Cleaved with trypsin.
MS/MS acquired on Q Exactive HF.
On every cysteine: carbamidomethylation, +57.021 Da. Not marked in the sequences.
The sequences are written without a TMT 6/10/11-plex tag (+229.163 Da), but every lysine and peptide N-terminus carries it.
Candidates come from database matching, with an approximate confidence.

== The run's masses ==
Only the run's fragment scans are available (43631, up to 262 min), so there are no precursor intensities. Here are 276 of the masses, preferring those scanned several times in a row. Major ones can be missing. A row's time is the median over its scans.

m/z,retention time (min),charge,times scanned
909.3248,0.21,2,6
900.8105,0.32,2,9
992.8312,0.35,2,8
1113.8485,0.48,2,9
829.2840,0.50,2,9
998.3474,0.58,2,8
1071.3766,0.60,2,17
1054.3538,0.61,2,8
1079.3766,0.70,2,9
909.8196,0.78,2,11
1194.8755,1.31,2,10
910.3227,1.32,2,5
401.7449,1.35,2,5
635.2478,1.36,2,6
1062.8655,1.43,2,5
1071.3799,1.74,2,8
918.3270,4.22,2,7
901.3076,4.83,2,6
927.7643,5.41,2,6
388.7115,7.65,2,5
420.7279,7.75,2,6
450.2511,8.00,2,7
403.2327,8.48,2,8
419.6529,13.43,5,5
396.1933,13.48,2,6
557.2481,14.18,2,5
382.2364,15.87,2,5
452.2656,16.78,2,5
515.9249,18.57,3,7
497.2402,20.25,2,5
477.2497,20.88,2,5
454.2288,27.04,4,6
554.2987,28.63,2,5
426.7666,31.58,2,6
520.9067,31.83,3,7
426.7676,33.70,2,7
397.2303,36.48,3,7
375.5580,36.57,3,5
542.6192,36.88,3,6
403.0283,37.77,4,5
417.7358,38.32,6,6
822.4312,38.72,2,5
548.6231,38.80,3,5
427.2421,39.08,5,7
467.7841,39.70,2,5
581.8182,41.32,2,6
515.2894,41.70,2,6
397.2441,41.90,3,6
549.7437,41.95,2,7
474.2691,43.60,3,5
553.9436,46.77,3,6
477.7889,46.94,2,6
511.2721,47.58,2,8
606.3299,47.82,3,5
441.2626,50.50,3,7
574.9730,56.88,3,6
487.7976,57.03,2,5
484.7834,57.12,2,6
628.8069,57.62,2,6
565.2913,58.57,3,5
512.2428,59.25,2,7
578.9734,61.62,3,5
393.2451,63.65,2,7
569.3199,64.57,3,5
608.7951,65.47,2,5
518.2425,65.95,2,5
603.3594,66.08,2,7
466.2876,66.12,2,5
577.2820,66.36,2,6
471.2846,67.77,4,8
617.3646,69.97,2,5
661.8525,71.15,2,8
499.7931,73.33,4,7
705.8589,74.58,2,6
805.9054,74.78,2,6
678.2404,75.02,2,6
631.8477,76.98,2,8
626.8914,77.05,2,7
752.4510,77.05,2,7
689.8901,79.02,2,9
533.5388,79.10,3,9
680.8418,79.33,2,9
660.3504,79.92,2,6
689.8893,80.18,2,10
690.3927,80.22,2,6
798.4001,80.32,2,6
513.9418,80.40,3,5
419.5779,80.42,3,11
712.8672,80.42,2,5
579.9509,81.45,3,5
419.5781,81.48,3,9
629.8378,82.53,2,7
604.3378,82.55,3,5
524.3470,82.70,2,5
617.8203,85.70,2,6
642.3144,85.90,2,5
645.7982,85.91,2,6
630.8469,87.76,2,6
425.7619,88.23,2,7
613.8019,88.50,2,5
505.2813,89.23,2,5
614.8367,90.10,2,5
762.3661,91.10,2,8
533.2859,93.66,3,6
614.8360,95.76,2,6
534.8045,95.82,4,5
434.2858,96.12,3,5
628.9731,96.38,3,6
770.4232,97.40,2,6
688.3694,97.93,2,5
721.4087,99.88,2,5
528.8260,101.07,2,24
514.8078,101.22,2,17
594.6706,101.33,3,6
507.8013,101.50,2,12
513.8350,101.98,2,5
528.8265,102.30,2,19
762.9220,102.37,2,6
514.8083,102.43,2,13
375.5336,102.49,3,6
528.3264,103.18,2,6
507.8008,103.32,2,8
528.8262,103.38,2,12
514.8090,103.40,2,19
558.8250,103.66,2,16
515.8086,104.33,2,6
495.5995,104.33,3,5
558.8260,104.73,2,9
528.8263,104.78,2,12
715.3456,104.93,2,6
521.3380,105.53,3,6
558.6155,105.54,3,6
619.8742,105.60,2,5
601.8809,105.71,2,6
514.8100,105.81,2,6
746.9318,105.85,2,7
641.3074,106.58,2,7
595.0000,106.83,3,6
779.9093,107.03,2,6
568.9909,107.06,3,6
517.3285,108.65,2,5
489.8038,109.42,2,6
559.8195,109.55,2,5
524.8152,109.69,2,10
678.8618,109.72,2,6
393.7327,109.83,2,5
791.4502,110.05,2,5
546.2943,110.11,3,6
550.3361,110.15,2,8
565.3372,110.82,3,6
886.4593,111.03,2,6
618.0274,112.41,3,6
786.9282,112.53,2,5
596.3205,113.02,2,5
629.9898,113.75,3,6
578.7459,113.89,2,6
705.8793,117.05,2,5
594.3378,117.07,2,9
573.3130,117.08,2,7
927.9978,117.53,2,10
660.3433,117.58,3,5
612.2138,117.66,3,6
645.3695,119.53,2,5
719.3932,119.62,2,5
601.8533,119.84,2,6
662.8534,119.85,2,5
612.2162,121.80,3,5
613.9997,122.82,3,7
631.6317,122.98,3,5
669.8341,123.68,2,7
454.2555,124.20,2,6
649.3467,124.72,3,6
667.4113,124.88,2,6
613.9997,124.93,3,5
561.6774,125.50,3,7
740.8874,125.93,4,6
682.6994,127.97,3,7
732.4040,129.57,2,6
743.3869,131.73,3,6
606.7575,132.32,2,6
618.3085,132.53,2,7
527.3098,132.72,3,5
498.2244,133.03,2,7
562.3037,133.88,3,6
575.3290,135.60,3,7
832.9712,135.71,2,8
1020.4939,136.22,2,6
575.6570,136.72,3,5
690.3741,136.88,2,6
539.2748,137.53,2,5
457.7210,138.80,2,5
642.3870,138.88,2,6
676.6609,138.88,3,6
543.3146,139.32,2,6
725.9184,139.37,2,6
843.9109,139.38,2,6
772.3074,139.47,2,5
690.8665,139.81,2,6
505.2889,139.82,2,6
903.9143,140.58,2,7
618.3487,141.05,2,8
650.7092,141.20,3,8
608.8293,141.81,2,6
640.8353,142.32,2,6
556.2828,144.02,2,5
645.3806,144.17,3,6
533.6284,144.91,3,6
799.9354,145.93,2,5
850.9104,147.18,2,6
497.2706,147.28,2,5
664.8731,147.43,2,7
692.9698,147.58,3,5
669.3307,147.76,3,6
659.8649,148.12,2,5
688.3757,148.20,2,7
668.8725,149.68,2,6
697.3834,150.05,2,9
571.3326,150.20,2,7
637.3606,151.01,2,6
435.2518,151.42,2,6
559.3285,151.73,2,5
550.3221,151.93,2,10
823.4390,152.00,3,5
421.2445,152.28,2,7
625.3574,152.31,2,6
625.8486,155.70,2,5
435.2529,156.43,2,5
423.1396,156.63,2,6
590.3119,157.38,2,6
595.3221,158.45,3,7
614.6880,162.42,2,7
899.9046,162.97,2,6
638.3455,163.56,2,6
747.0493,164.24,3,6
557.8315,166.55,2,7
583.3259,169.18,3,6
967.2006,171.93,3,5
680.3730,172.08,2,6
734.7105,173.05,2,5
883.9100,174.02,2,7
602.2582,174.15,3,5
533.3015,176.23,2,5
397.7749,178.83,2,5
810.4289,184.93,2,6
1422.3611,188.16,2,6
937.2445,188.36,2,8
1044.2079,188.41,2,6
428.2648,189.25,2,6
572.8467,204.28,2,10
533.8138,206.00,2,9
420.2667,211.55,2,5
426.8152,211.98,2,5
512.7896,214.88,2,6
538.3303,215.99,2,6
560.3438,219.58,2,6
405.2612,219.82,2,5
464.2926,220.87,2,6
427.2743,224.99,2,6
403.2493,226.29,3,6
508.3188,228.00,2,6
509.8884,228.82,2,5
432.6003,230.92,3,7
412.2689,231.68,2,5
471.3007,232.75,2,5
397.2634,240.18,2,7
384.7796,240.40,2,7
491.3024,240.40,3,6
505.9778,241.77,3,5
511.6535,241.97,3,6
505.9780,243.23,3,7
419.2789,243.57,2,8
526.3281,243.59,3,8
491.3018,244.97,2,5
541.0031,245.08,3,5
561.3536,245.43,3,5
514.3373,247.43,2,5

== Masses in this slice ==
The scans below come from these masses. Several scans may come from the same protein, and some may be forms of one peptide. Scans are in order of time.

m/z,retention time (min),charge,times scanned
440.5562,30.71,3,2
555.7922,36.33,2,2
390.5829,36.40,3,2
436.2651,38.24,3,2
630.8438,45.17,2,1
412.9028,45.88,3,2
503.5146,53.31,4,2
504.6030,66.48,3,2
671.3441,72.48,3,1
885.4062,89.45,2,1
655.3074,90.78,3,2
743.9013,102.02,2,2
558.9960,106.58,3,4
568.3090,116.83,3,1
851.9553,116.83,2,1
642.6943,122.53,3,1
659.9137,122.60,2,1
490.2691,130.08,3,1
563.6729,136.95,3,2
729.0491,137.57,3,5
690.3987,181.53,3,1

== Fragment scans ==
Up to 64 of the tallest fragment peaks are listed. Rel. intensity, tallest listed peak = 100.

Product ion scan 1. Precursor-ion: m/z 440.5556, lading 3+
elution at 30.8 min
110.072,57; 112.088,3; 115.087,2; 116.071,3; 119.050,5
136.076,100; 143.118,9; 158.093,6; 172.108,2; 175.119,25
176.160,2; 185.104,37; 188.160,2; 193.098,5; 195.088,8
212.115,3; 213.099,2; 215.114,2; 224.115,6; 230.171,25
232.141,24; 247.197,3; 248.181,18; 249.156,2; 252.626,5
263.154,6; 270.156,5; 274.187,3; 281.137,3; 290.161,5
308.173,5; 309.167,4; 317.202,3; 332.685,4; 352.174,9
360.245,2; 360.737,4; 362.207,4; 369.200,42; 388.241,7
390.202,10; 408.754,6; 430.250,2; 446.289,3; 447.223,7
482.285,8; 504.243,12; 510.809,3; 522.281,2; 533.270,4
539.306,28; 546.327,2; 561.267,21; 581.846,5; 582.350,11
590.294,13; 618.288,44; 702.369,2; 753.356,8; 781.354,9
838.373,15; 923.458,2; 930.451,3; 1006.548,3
Peak labels:
- y1 +R, 175.119
- y2 +G, 232.141
- y3 +H, 369.200
- y3^2, 185.104
- y4 +I, 482.285
- y5 +G, 539.306
- y5^2, 270.156
- y6 +Y, 702.369
- y10, 930.451
- b1 +C, 390.202
- b2 +G, 447.223
- b3 +G, 504.243
- b4 +G, 561.267
- b5 +G, 618.288
- b6 +Y, 781.354
- b7 +G, 838.373
- y1-NH3, 158.093
- y2-NH3, 215.114
- y3-NH3, 352.174
- y5-NH3, 522.281
- a1, 362.207
- a4, 533.270
- a5, 590.294
- a6, 753.356
- HG internal, 195.088
- GIH internal, 308.173
- Imm-H, 110.072
- Imm-R-NH3, 112.088
- Imm-Y, 136.076
- cleaved tag, 230.171
Putative IDs:
- CGGGGYGIHGR | 0.99

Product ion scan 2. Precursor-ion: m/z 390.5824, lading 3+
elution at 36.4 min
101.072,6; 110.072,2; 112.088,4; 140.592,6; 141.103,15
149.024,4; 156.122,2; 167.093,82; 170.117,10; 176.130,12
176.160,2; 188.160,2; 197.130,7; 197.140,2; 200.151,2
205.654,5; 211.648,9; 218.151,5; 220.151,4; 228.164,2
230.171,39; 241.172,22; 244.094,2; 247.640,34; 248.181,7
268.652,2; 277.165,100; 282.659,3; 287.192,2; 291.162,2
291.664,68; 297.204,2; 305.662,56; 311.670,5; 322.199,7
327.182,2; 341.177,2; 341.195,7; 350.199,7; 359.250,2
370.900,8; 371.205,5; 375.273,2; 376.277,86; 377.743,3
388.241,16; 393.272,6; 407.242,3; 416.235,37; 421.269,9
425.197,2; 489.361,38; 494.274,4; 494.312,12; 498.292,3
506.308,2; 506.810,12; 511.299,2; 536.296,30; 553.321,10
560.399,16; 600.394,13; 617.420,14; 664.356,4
Peak labels:
- y1 +K, 376.277
- y2 +I, 489.361
- y3 +A, 560.399
- y4 +G, 617.420
- b3 +PEP, 553.321
- y1-NH3, 359.250
- y4-NH3, 600.394
- cleaved tag, 230.171
Putative IDs:
- PEPGAIK | 0.95

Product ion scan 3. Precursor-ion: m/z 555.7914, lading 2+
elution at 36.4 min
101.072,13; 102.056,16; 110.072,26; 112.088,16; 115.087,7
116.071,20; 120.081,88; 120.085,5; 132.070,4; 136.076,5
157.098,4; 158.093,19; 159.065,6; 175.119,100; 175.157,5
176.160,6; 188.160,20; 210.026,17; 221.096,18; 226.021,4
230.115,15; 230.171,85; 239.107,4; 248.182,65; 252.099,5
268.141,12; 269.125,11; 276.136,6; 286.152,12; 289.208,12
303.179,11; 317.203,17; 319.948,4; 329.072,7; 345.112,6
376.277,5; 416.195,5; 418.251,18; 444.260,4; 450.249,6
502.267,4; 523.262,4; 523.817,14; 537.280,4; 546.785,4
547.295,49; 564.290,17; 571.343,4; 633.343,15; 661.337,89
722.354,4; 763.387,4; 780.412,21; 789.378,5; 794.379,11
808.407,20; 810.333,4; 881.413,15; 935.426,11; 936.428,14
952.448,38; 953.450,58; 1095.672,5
Peak labels:
- y1 +R, 175.119
- y2 +Q, 303.179
- y3 +F, 450.249
- y4 +N, 564.290
- y6 +TE, 794.379
- b1 +S, 317.203
- b2 +T, 418.251
- b3 +E, 547.295
- b4 +N, 661.337
- b5 +F, 808.407
- y1-NH3, 158.093
- y2-NH3, 286.152
- a1, 289.208
- a4, 633.343
- a5, 780.412
- parent-H2O^2, 546.785
- FQ internal, 276.136
- Imm-Q, 101.072
- Imm-E, 102.056
- Imm-R-NH3, 112.088
- Imm-F, 120.081
- cleaved tag, 230.171
Putative IDs:
- STENFQR | 0.99

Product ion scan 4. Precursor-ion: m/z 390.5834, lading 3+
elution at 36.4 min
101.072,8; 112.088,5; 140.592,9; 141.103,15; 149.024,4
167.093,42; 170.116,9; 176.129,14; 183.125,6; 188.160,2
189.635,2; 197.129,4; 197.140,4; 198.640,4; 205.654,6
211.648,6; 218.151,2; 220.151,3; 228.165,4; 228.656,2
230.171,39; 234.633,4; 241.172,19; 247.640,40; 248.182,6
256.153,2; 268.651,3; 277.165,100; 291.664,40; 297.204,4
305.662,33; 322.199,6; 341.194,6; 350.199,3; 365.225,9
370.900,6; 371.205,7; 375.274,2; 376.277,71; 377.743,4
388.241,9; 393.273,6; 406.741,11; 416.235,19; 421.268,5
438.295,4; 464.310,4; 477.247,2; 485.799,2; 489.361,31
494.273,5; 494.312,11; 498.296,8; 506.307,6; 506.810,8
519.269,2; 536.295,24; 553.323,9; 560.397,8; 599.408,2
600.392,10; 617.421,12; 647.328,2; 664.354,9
Same precursor as scan 2 and at about the same time. The peaks in common include that scan's b3, y1, y2, y3 and y4.
Peak labels:
- y1 +K, 376.277
- y2 +I, 489.361
- y3 +A, 560.397
- y4 +G, 617.421
- b3 +PEP, 553.323
- y4-H2O, 599.408
- y4-NH3, 600.392
- cleaved tag, 230.171
Putative IDs:
- PEPGAIK | 0.95

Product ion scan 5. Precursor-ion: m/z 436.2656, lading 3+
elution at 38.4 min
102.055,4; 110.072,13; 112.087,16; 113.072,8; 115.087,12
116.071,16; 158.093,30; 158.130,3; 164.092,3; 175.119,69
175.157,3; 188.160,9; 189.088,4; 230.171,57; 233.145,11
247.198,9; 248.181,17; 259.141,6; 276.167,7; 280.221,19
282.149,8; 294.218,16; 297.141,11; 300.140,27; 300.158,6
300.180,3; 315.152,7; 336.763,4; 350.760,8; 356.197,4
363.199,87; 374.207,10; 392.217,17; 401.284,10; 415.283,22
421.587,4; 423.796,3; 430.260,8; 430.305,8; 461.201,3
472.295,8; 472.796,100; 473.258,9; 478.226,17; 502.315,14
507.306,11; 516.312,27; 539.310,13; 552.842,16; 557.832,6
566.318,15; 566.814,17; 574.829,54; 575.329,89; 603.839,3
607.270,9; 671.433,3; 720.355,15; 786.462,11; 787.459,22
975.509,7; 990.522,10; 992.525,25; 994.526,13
Peak labels:
- y1 +R, 175.119
- y2 +T, 276.167
- y3 +S, 363.199
- y4 +D, 478.226
- y5 +E, 607.270
- y6 +L, 720.355
- b1^2 +K, 294.218
- b2^2 +L, 350.760
- b3^2 +E, 415.283
- b4^2 +D, 472.796
- b5^2 +S, 516.312
- y1-NH3, 158.093
- y2-NH3, 259.141
- y4-NH3, 461.201
- b5-H2O^2, 507.306
- b6-H2O^2, 557.832
- parent-H2O^3, 430.260
- ST internal, 189.088
- Imm-E, 102.055
- Imm-R-NH3, 112.087
- cleaved tag, 230.171
Putative IDs:
- KLEDSTR | 0.99

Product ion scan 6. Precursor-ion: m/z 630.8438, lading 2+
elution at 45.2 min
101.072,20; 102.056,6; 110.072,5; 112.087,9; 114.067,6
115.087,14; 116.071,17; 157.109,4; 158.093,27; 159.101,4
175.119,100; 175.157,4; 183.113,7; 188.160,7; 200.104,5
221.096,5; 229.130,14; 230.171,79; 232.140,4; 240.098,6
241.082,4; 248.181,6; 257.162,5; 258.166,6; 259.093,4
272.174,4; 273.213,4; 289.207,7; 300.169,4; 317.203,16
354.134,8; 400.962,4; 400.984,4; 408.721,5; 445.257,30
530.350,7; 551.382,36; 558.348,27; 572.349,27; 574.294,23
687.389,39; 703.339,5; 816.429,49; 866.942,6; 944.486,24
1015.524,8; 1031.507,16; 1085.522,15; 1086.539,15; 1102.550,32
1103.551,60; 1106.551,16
Peak labels:
- y1 +R, 175.119
- y5, 574.294
- y6 +E, 703.339
- y7^2 +L, 408.721
- b1 +S, 317.203
- b2 +Q, 445.257
- b3 +L, 558.348
- b4 +E, 687.389
- b5 +E, 816.429
- b6 +Q, 944.486
- b7 +A, 1015.524
- y1-H2O, 157.109
- y1-NH3, 158.093
- y2-NH3, 229.130
- y3-NH3, 300.169
- a1, 289.207
- a3, 530.350
- QA internal, 200.104
- EE-H2O internal, 241.082
- EE internal, 259.093
- Imm-Q, 101.072
- Imm-E, 102.056
- Imm-R-NH3, 112.087
- cleaved tag, 230.171
Putative IDs:
- SQLEEQAAR | 0.99

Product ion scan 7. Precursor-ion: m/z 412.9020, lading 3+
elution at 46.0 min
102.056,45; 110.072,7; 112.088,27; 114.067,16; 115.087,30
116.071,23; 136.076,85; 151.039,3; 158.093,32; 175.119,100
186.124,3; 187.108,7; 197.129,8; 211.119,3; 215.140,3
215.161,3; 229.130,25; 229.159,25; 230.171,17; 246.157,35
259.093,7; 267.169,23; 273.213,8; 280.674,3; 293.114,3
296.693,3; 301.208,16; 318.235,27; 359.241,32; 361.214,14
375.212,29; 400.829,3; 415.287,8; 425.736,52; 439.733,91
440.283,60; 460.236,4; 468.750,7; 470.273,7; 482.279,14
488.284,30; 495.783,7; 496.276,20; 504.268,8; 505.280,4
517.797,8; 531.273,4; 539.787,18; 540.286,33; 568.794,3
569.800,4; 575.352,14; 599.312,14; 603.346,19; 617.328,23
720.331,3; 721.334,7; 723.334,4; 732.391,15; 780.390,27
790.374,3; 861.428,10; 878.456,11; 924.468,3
Peak labels:
- y1 +R, 175.119
- y2 +A, 246.157
- y3 +I, 359.241
- y4 +E, 488.284
- y5 +E, 617.328
- y6 +Y, 780.390
- y7^2 +R, 468.750
- b1 +A, 301.208
- b2^2 +R, 229.159
- b4^2 +YE, 375.212
- b5 +E, 878.456
- b5^2, 439.733
- b6^2 +I, 496.276
- y1-NH3, 158.093
- y2-NH3, 229.130
- y4-H2O, 470.273
- y5-H2O, 599.312
- y7-NH3^2, 460.236
- b2-NH3, 440.283
- b3-NH3, 603.346
- b4-NH3, 732.391
- b5-NH3, 861.428
- a1, 273.213
- EE internal, 259.093
- YE internal, 293.114
- Imm-E, 102.056
- Imm-R-NH3, 112.088
- Imm-Y, 136.076
- cleaved tag, 230.171
Putative IDs:
- ARYEEIAR | 0.99

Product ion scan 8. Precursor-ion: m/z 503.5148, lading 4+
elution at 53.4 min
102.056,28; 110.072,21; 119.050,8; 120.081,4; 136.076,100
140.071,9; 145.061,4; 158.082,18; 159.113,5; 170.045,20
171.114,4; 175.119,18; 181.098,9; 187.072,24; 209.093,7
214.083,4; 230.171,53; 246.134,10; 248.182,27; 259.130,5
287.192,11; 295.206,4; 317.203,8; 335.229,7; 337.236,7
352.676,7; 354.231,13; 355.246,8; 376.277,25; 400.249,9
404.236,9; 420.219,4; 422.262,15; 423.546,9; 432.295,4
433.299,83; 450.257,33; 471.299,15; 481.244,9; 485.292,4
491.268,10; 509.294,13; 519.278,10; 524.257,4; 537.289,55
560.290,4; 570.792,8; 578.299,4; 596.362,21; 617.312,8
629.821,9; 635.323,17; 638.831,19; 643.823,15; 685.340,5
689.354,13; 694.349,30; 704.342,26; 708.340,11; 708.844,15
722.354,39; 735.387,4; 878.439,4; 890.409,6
Peak labels:
- y1 +K, 376.277
- y2 +G, 433.299
- y3 +Y, 596.362
- y8^2, 638.831
- y9^2 +T, 689.354
- b1 +G, 287.192
- b2 +Y, 450.257
- b3 +S, 537.289
- b5 +PT, 735.387
- b9^2, 643.823
- b10^2 +E, 708.340
- y8-H2O^2, 629.821
- b3-H2O, 519.278
- b8-NH3^2, 570.792
- a2, 422.262
- a3, 509.294
- THRE internal, 524.257
- Imm-E, 102.056
- Imm-H, 110.072
- Imm-Y, 136.076
- cleaved tag, 230.171
- b10^2 iso1, 708.844
Putative IDs:
- GYSPTHREEEYGK | 0.99

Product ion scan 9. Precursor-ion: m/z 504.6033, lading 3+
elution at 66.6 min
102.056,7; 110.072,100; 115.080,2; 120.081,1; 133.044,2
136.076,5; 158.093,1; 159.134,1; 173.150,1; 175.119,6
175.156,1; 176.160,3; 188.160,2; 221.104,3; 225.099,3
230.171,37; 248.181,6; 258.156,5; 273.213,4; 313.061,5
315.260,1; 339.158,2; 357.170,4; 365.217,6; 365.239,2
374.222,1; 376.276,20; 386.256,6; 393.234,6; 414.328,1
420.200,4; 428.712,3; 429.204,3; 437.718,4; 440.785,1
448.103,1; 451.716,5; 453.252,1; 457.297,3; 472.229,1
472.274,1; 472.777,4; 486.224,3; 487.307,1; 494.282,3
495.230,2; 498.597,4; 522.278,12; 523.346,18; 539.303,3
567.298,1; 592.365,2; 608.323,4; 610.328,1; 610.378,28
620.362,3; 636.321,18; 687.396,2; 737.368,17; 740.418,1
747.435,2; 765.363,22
Peak labels:
- y1 +K, 376.276
- y2 +F, 523.346
- y3 +S, 610.378
- y4 +H, 747.435
- y4^2, 374.222
- b1 +Y, 393.234
- b2 +E, 522.278
- b3 +N, 636.321
- b4 +E, 765.363
- b5^2 +H, 451.716
- b6^2 +S, 495.230
- y3-H2O, 592.365
- y4-H2O^2, 365.217
- b6-H2O^2, 486.224
- a1, 365.239
- a2, 494.282
- a3, 608.323
- a4, 737.368
- parent-H2O^3, 498.597
- HS internal, 225.099
- Imm-E, 102.056
- Imm-H, 110.072
- Imm-F, 120.081
- Imm-Y, 136.076
- cleaved tag, 230.171
Putative IDs:
- YENEHSFK | 0.99

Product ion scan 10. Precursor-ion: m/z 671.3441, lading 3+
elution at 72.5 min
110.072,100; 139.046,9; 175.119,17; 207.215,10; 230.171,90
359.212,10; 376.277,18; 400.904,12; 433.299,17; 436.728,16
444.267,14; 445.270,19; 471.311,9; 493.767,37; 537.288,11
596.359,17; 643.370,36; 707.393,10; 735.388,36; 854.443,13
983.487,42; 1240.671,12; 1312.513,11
Peak labels:
- y1 +K, 376.277
- y2 +G, 433.299
- y3 +Y, 596.359
- y5 +EE, 854.443
- y6 +E, 983.487
- b3 +GYS, 537.288
- b5 +PT, 735.388
- b6^2 +H, 436.728
- y4-H2O, 707.393
- Imm-H, 110.072
- cleaved tag, 230.171
Putative IDs:
- GYSPTHREEEYGK with an M+1 precursor | 0.90

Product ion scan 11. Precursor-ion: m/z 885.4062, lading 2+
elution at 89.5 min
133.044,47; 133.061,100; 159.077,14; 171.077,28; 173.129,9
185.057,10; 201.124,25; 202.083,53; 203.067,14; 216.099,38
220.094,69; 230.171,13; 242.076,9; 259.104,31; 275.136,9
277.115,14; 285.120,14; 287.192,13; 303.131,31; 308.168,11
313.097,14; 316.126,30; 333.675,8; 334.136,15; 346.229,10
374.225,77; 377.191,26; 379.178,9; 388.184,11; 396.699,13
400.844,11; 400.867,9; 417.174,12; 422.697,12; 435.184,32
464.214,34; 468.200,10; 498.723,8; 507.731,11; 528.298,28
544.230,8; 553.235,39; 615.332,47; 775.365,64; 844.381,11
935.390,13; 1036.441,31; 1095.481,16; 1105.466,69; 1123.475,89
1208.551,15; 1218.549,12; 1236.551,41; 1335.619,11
Peak labels:
- y1 +N, 133.061
- y2 +S, 220.094
- y3 +G, 277.115
- y4 +G, 334.136
- y5 +T, 435.184
- b1 +G, 287.192
- b2 +S, 374.225
- b4 +PG, 528.298
- b5 +S, 615.332
- b6 +C, 775.365
- b7 +C, 935.390
- b8 +T, 1036.441
- b9 +S, 1123.475
- b10 +I, 1236.551
- b11 +V, 1335.619
- y2-H2O, 202.083
- y2-NH3, 203.067
- y3-H2O, 259.104
- y4-H2O, 316.126
- y5-H2O, 417.174
- b9-H2O, 1105.466
- b10-H2O, 1218.549
- a2, 346.229
- a9, 1095.481
- TG internal, 159.077
- SI-CO internal, 173.129
- SI internal, 201.124
- TGG internal, 216.099
- TGGS internal, 303.131
- Imm-C(cam), 133.044
- cleaved tag, 230.171
Putative IDs:
- GSPGSCCTSIVTGGSN | 0.99

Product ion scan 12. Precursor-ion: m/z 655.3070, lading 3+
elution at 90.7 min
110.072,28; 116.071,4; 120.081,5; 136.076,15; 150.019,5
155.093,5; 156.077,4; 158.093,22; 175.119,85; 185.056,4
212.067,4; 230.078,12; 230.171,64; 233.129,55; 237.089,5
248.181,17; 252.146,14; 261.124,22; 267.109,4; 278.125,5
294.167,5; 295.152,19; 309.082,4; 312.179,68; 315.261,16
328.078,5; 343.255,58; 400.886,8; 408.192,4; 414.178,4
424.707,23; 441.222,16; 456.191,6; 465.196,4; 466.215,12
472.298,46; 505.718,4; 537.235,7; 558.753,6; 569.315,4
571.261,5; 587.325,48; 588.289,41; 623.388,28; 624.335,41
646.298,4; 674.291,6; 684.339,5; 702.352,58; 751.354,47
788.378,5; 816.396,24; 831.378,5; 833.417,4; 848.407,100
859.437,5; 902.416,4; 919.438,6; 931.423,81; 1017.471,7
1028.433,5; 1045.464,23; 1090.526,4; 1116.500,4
Peak labels:
- y1 +R, 175.119
- y2 +H, 312.179
- y3 +E, 441.222
- y4 +F, 588.289
- y5 +Y, 751.354
- y6 +P, 848.407
- y6^2, 424.707
- y7 +A, 919.438
- b1 +I, 343.255
- b2 +E, 472.298
- b3 +D, 587.325
- b4 +D, 702.352
- b5 +N, 816.396
- b6 +D, 931.423
- b7 +N, 1045.464
- b8 +A, 1116.500
- y1-NH3, 158.093
- y2-H2O, 294.167
- y2-NH3, 295.152
- y4-NH3, 571.261
- y6-NH3, 831.378
- y7-NH3, 902.416
- b3-H2O, 569.315
- b4-H2O, 684.339
- b7-NH3, 1028.433
- a1, 315.261
- a7, 1017.471
- DN internal, 230.078
- PY-CO internal, 233.129
- PY internal, 261.124
- EH internal, 267.109
- PYF internal, 408.192
- FEH internal, 414.178
- PYFE internal, 537.235
- PYFEH internal, 674.291
- Imm-H, 110.072
- Imm-F, 120.081
- Imm-Y, 136.076
- cleaved tag, 230.171
Putative IDs:
- IEDDNDNAPYFEHR | 0.99

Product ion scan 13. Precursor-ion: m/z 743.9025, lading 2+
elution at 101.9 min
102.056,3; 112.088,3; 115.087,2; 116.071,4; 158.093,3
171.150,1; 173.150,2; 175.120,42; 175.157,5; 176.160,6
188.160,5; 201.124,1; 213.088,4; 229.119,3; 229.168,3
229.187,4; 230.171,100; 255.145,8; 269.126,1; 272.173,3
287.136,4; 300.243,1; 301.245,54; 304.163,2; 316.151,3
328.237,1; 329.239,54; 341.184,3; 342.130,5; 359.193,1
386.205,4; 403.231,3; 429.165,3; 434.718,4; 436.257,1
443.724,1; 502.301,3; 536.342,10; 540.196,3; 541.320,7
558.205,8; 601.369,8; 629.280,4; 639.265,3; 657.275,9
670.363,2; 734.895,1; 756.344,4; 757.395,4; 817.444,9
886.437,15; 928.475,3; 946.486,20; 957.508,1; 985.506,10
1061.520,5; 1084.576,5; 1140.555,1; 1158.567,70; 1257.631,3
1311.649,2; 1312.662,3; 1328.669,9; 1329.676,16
Peak labels:
- y1 +R, 175.120
- y2 +E, 304.163
- y3 +V, 403.231
- y4 +V, 502.301
- y5 +V, 601.369
- y7 +SE, 817.444
- y8 +E, 946.486
- y9 +D, 1061.520
- y10 +P, 1158.567
- b1 +V, 329.239
- b3 +PD, 541.320
- b4 +E, 670.363
- b5 +S, 757.395
- b6 +E, 886.437
- b7 +V, 985.506
- b8 +V, 1084.576
- y1-NH3, 158.093
- y2-NH3, 287.136
- y3-NH3, 386.205
- y8-H2O, 928.475
- y10-H2O, 1140.555
- a1, 301.245
- a7, 957.508
- parent-H2O^2, 734.895
- EV-CO internal, 201.124
- PD internal, 213.088
- EV internal, 229.119
- SEV internal, 316.151
- PDE internal, 342.130
- PDES internal, 429.165
- PDESE internal, 558.205
- PDESEV internal, 657.275
- Imm-E, 102.056
- Imm-R-NH3, 112.088
- cleaved tag, 230.171
Putative IDs:
- VPDESEVVVER | 0.99

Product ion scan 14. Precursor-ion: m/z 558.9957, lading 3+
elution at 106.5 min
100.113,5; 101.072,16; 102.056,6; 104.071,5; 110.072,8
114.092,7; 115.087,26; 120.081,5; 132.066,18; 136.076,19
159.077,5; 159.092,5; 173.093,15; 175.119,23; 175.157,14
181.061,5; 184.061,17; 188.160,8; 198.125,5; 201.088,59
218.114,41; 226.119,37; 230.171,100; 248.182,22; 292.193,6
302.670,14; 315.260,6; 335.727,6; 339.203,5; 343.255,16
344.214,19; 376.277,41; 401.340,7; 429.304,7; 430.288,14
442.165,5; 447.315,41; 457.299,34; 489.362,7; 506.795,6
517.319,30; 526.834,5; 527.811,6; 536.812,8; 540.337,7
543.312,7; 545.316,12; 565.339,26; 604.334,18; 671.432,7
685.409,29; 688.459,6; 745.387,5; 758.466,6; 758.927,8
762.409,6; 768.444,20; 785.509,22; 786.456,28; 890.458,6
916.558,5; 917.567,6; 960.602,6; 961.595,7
Peak labels:
- y1 +K, 376.277
- y2 +A, 447.315
- y4 +QL, 688.459
- y5 +P, 785.509
- b1 +N, 344.214
- b2 +L, 457.299
- b3 +M[Oxidation], 604.334
- b5 +AS, 762.409
- b6 +Q, 890.458
- y2-NH3, 430.288
- y4-NH3, 671.432
- y8-NH3^2, 527.811
- b3-CH4SO, 540.337
- a2, 429.304
- PQL internal, 339.203
- Imm-Q, 101.072
- cleaved tag, 230.171
Putative IDs:
- NLM[Oxidation]ASQPQLAK | 0.99

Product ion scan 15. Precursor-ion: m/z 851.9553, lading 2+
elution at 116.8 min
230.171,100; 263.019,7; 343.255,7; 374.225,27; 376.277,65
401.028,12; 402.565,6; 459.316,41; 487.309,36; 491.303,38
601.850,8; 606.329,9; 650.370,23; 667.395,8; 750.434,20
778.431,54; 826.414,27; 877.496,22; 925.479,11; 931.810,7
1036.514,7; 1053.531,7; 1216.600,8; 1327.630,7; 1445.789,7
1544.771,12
Peak labels:
- y1 +K, 376.277
- y2 +D, 491.303
- y3 +D, 606.329
- y5 +GY, 826.414
- y6 +V, 925.479
- y7 +Q, 1053.531
- y8 +Y, 1216.600
- b2 +SG, 374.225
- b3 +I, 487.309
- b4 +Y, 650.370
- b5 +Q, 778.431
- b6 +V, 877.496
- b10, 1327.630
- y7-NH3, 1036.514
- a3, 459.316
- a5, 750.434
- cleaved tag, 230.171
Putative IDs:
- SGIYQVGYDDK | 0.99

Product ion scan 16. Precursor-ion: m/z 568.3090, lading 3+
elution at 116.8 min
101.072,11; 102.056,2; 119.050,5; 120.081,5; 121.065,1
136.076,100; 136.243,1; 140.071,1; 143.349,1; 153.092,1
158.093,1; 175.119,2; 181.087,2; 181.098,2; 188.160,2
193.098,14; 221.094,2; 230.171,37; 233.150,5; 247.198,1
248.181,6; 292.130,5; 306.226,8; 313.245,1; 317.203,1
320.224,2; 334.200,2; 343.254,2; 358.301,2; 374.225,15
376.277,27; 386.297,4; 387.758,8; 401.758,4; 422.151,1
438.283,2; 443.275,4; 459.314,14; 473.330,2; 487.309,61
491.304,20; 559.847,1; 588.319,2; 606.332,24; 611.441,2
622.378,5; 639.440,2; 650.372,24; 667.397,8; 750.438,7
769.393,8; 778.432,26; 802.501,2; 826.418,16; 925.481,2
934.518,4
The same neutral mass as scan 15, in a different charge state and at about the same time. Shared peaks include scan 15's b3, b4, b5, y1, y2, y3, y5 and y6.
Peak labels:
- y1 +K, 376.277
- y2 +D, 491.304
- y3 +D, 606.332
- y4 +Y, 769.393
- y5 +G, 826.418
- y6 +V, 925.481
- b1 +S, 317.203
- b2 +G, 374.225
- b3 +I, 487.309
- b4 +Y, 650.372
- b5 +Q, 778.432
- b7 +VG, 934.518
- y3-H2O, 588.319
- a3, 459.314
- a4, 622.378
- a5, 750.438
- GY-CO internal, 193.098
- GY internal, 221.094
- YQ internal, 292.130
- Imm-Q, 101.072
- Imm-Y, 136.076
- cleaved tag, 230.171
Putative IDs:
- SGIYQVGYDDK | 0.99

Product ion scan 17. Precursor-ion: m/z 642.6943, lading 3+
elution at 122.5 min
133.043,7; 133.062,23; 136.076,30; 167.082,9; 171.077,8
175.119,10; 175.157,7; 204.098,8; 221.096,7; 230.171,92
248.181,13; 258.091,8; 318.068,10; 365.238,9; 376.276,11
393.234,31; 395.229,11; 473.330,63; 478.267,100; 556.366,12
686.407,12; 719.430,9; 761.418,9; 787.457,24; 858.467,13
Peak labels:
- y1 +K, 376.276
- y2 +P, 473.330
- y4 +CQ, 761.418
- y5 +P, 858.467
- y6^2 +P, 478.267
- b1 +Y, 393.234
- b4 +PPV, 686.407
- b5 +T, 787.457
- a1, 365.238
- PC internal, 258.091
- PPVT internal, 395.229
- Imm-C(cam), 133.043
- Imm-Y, 136.076
- cleaved tag, 230.171
Putative IDs:
- YPPVTPSPPCQPK | 0.98

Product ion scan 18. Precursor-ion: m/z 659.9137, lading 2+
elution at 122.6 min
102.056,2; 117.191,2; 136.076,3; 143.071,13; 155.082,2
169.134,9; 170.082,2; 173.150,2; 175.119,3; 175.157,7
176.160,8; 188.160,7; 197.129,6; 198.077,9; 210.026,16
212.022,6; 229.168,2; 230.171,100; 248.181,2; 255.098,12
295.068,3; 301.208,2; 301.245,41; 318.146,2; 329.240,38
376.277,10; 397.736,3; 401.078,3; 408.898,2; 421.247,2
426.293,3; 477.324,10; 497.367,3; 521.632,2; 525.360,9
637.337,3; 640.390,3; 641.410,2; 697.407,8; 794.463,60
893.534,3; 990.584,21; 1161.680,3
Peak labels:
- y1 +K, 376.277
- y2 +T, 477.324
- y3 +Y, 640.390
- y4 +G, 697.407
- y5 +P, 794.463
- y5^2, 397.736
- y6 +V, 893.534
- y7 +P, 990.584
- b1 +V, 329.240
- b2 +P, 426.293
- b3 +V, 525.360
- a1, 301.245
- a3, 497.367
- PG internal, 155.082
- PV-CO internal, 169.134
- PV internal, 197.129
- PGY internal, 318.146
- Imm-Y, 136.076
- cleaved tag, 230.171
Putative IDs:
- VPVPGYTK | 0.99

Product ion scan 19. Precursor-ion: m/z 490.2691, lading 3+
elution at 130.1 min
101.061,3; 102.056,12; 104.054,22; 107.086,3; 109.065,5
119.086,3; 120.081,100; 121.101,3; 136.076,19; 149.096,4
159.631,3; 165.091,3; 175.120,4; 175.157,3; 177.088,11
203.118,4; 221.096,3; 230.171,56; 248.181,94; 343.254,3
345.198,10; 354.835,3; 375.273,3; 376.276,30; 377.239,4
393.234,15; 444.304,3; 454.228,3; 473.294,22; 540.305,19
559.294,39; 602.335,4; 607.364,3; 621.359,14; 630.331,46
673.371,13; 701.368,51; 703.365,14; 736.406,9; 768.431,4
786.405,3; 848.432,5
Peak labels:
- y1 +K, 376.276
- y3 +MN, 621.359
- y4 +F, 768.431
- b1 +D, 345.198
- b3 +VD, 559.294
- b4 +A, 630.331
- b5 +A, 701.368
- b6 +F, 848.432
- y2-NH3, 473.294
- a4, 602.335
- a5, 673.371
- Imm-M, 104.054
- Imm-F, 120.081
- cleaved tag, 230.171
Putative IDs:
- DVDAAFMNK | 0.99

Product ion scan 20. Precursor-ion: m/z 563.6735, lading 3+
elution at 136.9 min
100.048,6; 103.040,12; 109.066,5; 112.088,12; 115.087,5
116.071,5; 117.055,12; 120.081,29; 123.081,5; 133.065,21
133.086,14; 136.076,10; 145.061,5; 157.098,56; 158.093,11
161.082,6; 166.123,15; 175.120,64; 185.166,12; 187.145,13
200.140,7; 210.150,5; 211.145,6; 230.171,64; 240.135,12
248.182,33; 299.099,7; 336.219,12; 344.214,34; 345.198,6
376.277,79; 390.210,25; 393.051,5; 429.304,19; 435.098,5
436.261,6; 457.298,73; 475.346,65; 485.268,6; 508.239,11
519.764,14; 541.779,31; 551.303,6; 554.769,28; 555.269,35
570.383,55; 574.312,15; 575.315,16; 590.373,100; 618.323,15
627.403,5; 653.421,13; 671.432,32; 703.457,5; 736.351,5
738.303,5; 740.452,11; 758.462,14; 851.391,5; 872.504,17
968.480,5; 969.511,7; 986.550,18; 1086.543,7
Peak labels:
- y1 +K, 376.277
- y2 +V, 475.346
- y3 +D, 590.373
- y4 +I, 703.457
- b1 +N, 344.214
- b2 +I, 457.298
- b3 +L, 570.383
- b4 +T, 671.432
- b5 +S, 758.462
- b6 +N, 872.504
- b7 +N, 986.550
- b4-H2O, 653.421
- b5-H2O, 740.452
- a2, 429.304
- cleaved tag, 230.171
Putative IDs:
- NILTSNNIDVK | 0.99

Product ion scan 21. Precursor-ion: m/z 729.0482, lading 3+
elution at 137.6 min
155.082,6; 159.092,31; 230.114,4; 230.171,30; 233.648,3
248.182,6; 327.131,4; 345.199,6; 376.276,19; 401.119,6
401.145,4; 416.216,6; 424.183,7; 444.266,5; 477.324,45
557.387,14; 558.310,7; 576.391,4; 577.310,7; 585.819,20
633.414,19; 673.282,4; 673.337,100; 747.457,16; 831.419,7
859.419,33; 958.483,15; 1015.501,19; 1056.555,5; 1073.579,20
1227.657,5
Peak labels:
- y1 +K, 376.276
- y2 +T, 477.324
- y3 +V, 576.391
- y4 +G, 633.414
- y5 +N, 747.457
- y8 +PND, 1073.579
- y9^2 +P, 585.819
- y10 +G, 1227.657
- b1 +D, 345.199
- b2 +V, 444.266
- b3 +N, 558.310
- b4 +D, 673.337
- b5 +W, 859.419
- b6 +V, 958.483
- b7 +G, 1015.501
- y8-NH3, 1056.555
- y9-NH3^2, 577.310
- a5, 831.419
- GP internal, 155.082
- PND internal, 327.131
- NDNG internal, 401.145
- PPND internal, 424.183
- Imm-W, 159.092
- cleaved tag, 230.171
Putative IDs:
- DVNDWVGPPNDNGVTK | 0.99

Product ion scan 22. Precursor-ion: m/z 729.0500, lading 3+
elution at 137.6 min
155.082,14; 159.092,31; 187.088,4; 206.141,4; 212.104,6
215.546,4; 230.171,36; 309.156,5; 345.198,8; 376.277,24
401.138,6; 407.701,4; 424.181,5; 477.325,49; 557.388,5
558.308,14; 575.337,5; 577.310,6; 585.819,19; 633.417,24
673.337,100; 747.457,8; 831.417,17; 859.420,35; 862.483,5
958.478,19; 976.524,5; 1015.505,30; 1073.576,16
Same precursor as scan 21 and at about the same time. Recurring here: that scan's b6, b7, y1, y2, y4, y5, y8 and y9^2.
Peak labels:
- y1 +K, 376.277
- y2 +T, 477.325
- y4 +GV, 633.417
- y5 +N, 747.457
- y6 +D, 862.483
- y7 +N, 976.524
- y8 +P, 1073.576
- y9^2 +P, 585.819
- b1 +D, 345.198
- b3 +VN, 558.308
- b4 +D, 673.337
- b5 +W, 859.420
- b6 +V, 958.478
- b7 +G, 1015.505
- y9-NH3^2, 577.310
- a5, 831.417
- GP internal, 155.082
- PN internal, 212.104
- PPN internal, 309.156
- PPND internal, 424.181
- Imm-W, 159.092
- cleaved tag, 230.171
Putative IDs:
- DVNDWVGPPNDNGVTK | 0.99

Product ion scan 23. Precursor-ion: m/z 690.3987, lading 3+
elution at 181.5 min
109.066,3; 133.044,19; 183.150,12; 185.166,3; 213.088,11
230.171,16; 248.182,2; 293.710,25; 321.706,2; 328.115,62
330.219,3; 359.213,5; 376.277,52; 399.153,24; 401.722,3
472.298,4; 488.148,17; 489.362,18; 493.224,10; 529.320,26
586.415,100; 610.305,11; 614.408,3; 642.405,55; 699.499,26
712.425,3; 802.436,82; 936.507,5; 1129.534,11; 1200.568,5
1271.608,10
Peak labels:
- y1 +K, 376.277
- y2 +I, 489.362
- y3 +P, 586.415
- y3^2, 293.710
- y4 +I, 699.499
- b1 +E, 359.213
- b2 +L, 472.298
- b3 +G, 529.320
- b4 +I, 642.405
- b5 +C, 802.436
- b8 +PDD, 1129.534
- b10 +AA, 1271.608
- a4, 614.408
- PD internal, 213.088
- PDD internal, 328.115
- PDDA internal, 399.153
- CPDD internal, 488.148
- Imm-C(cam), 133.044
- cleaved tag, 230.171
Putative IDs:
- ELGICPDDAAVIPIK | 0.99

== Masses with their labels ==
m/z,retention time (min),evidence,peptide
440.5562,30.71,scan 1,CGGGGYGIHGR
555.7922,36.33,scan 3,STENFQR
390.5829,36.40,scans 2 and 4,PEPGAIK
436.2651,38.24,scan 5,KLEDSTR
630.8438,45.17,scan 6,SQLEEQAAR
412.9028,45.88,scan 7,ARYEEIAR
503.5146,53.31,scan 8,GYSPTHREEEYGK
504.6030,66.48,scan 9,YENEHSFK
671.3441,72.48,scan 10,GYSPTHREEEYGK with an M+1 precursor
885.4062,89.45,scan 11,GSPGSCCTSIVTGGSN
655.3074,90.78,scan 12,IEDDNDNAPYFEHR
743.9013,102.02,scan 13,VPDESEVVVER
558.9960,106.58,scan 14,NLM[Oxidation]ASQPQLAK
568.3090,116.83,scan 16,SGIYQVGYDDK
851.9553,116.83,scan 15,SGIYQVGYDDK
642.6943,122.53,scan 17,YPPVTPSPPCQPK
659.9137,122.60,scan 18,VPVPGYTK
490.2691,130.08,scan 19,DVDAAFMNK
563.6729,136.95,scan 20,NILTSNNIDVK
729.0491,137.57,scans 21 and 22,DVNDWVGPPNDNGVTK
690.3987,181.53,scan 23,ELGICPDDAAVIPIK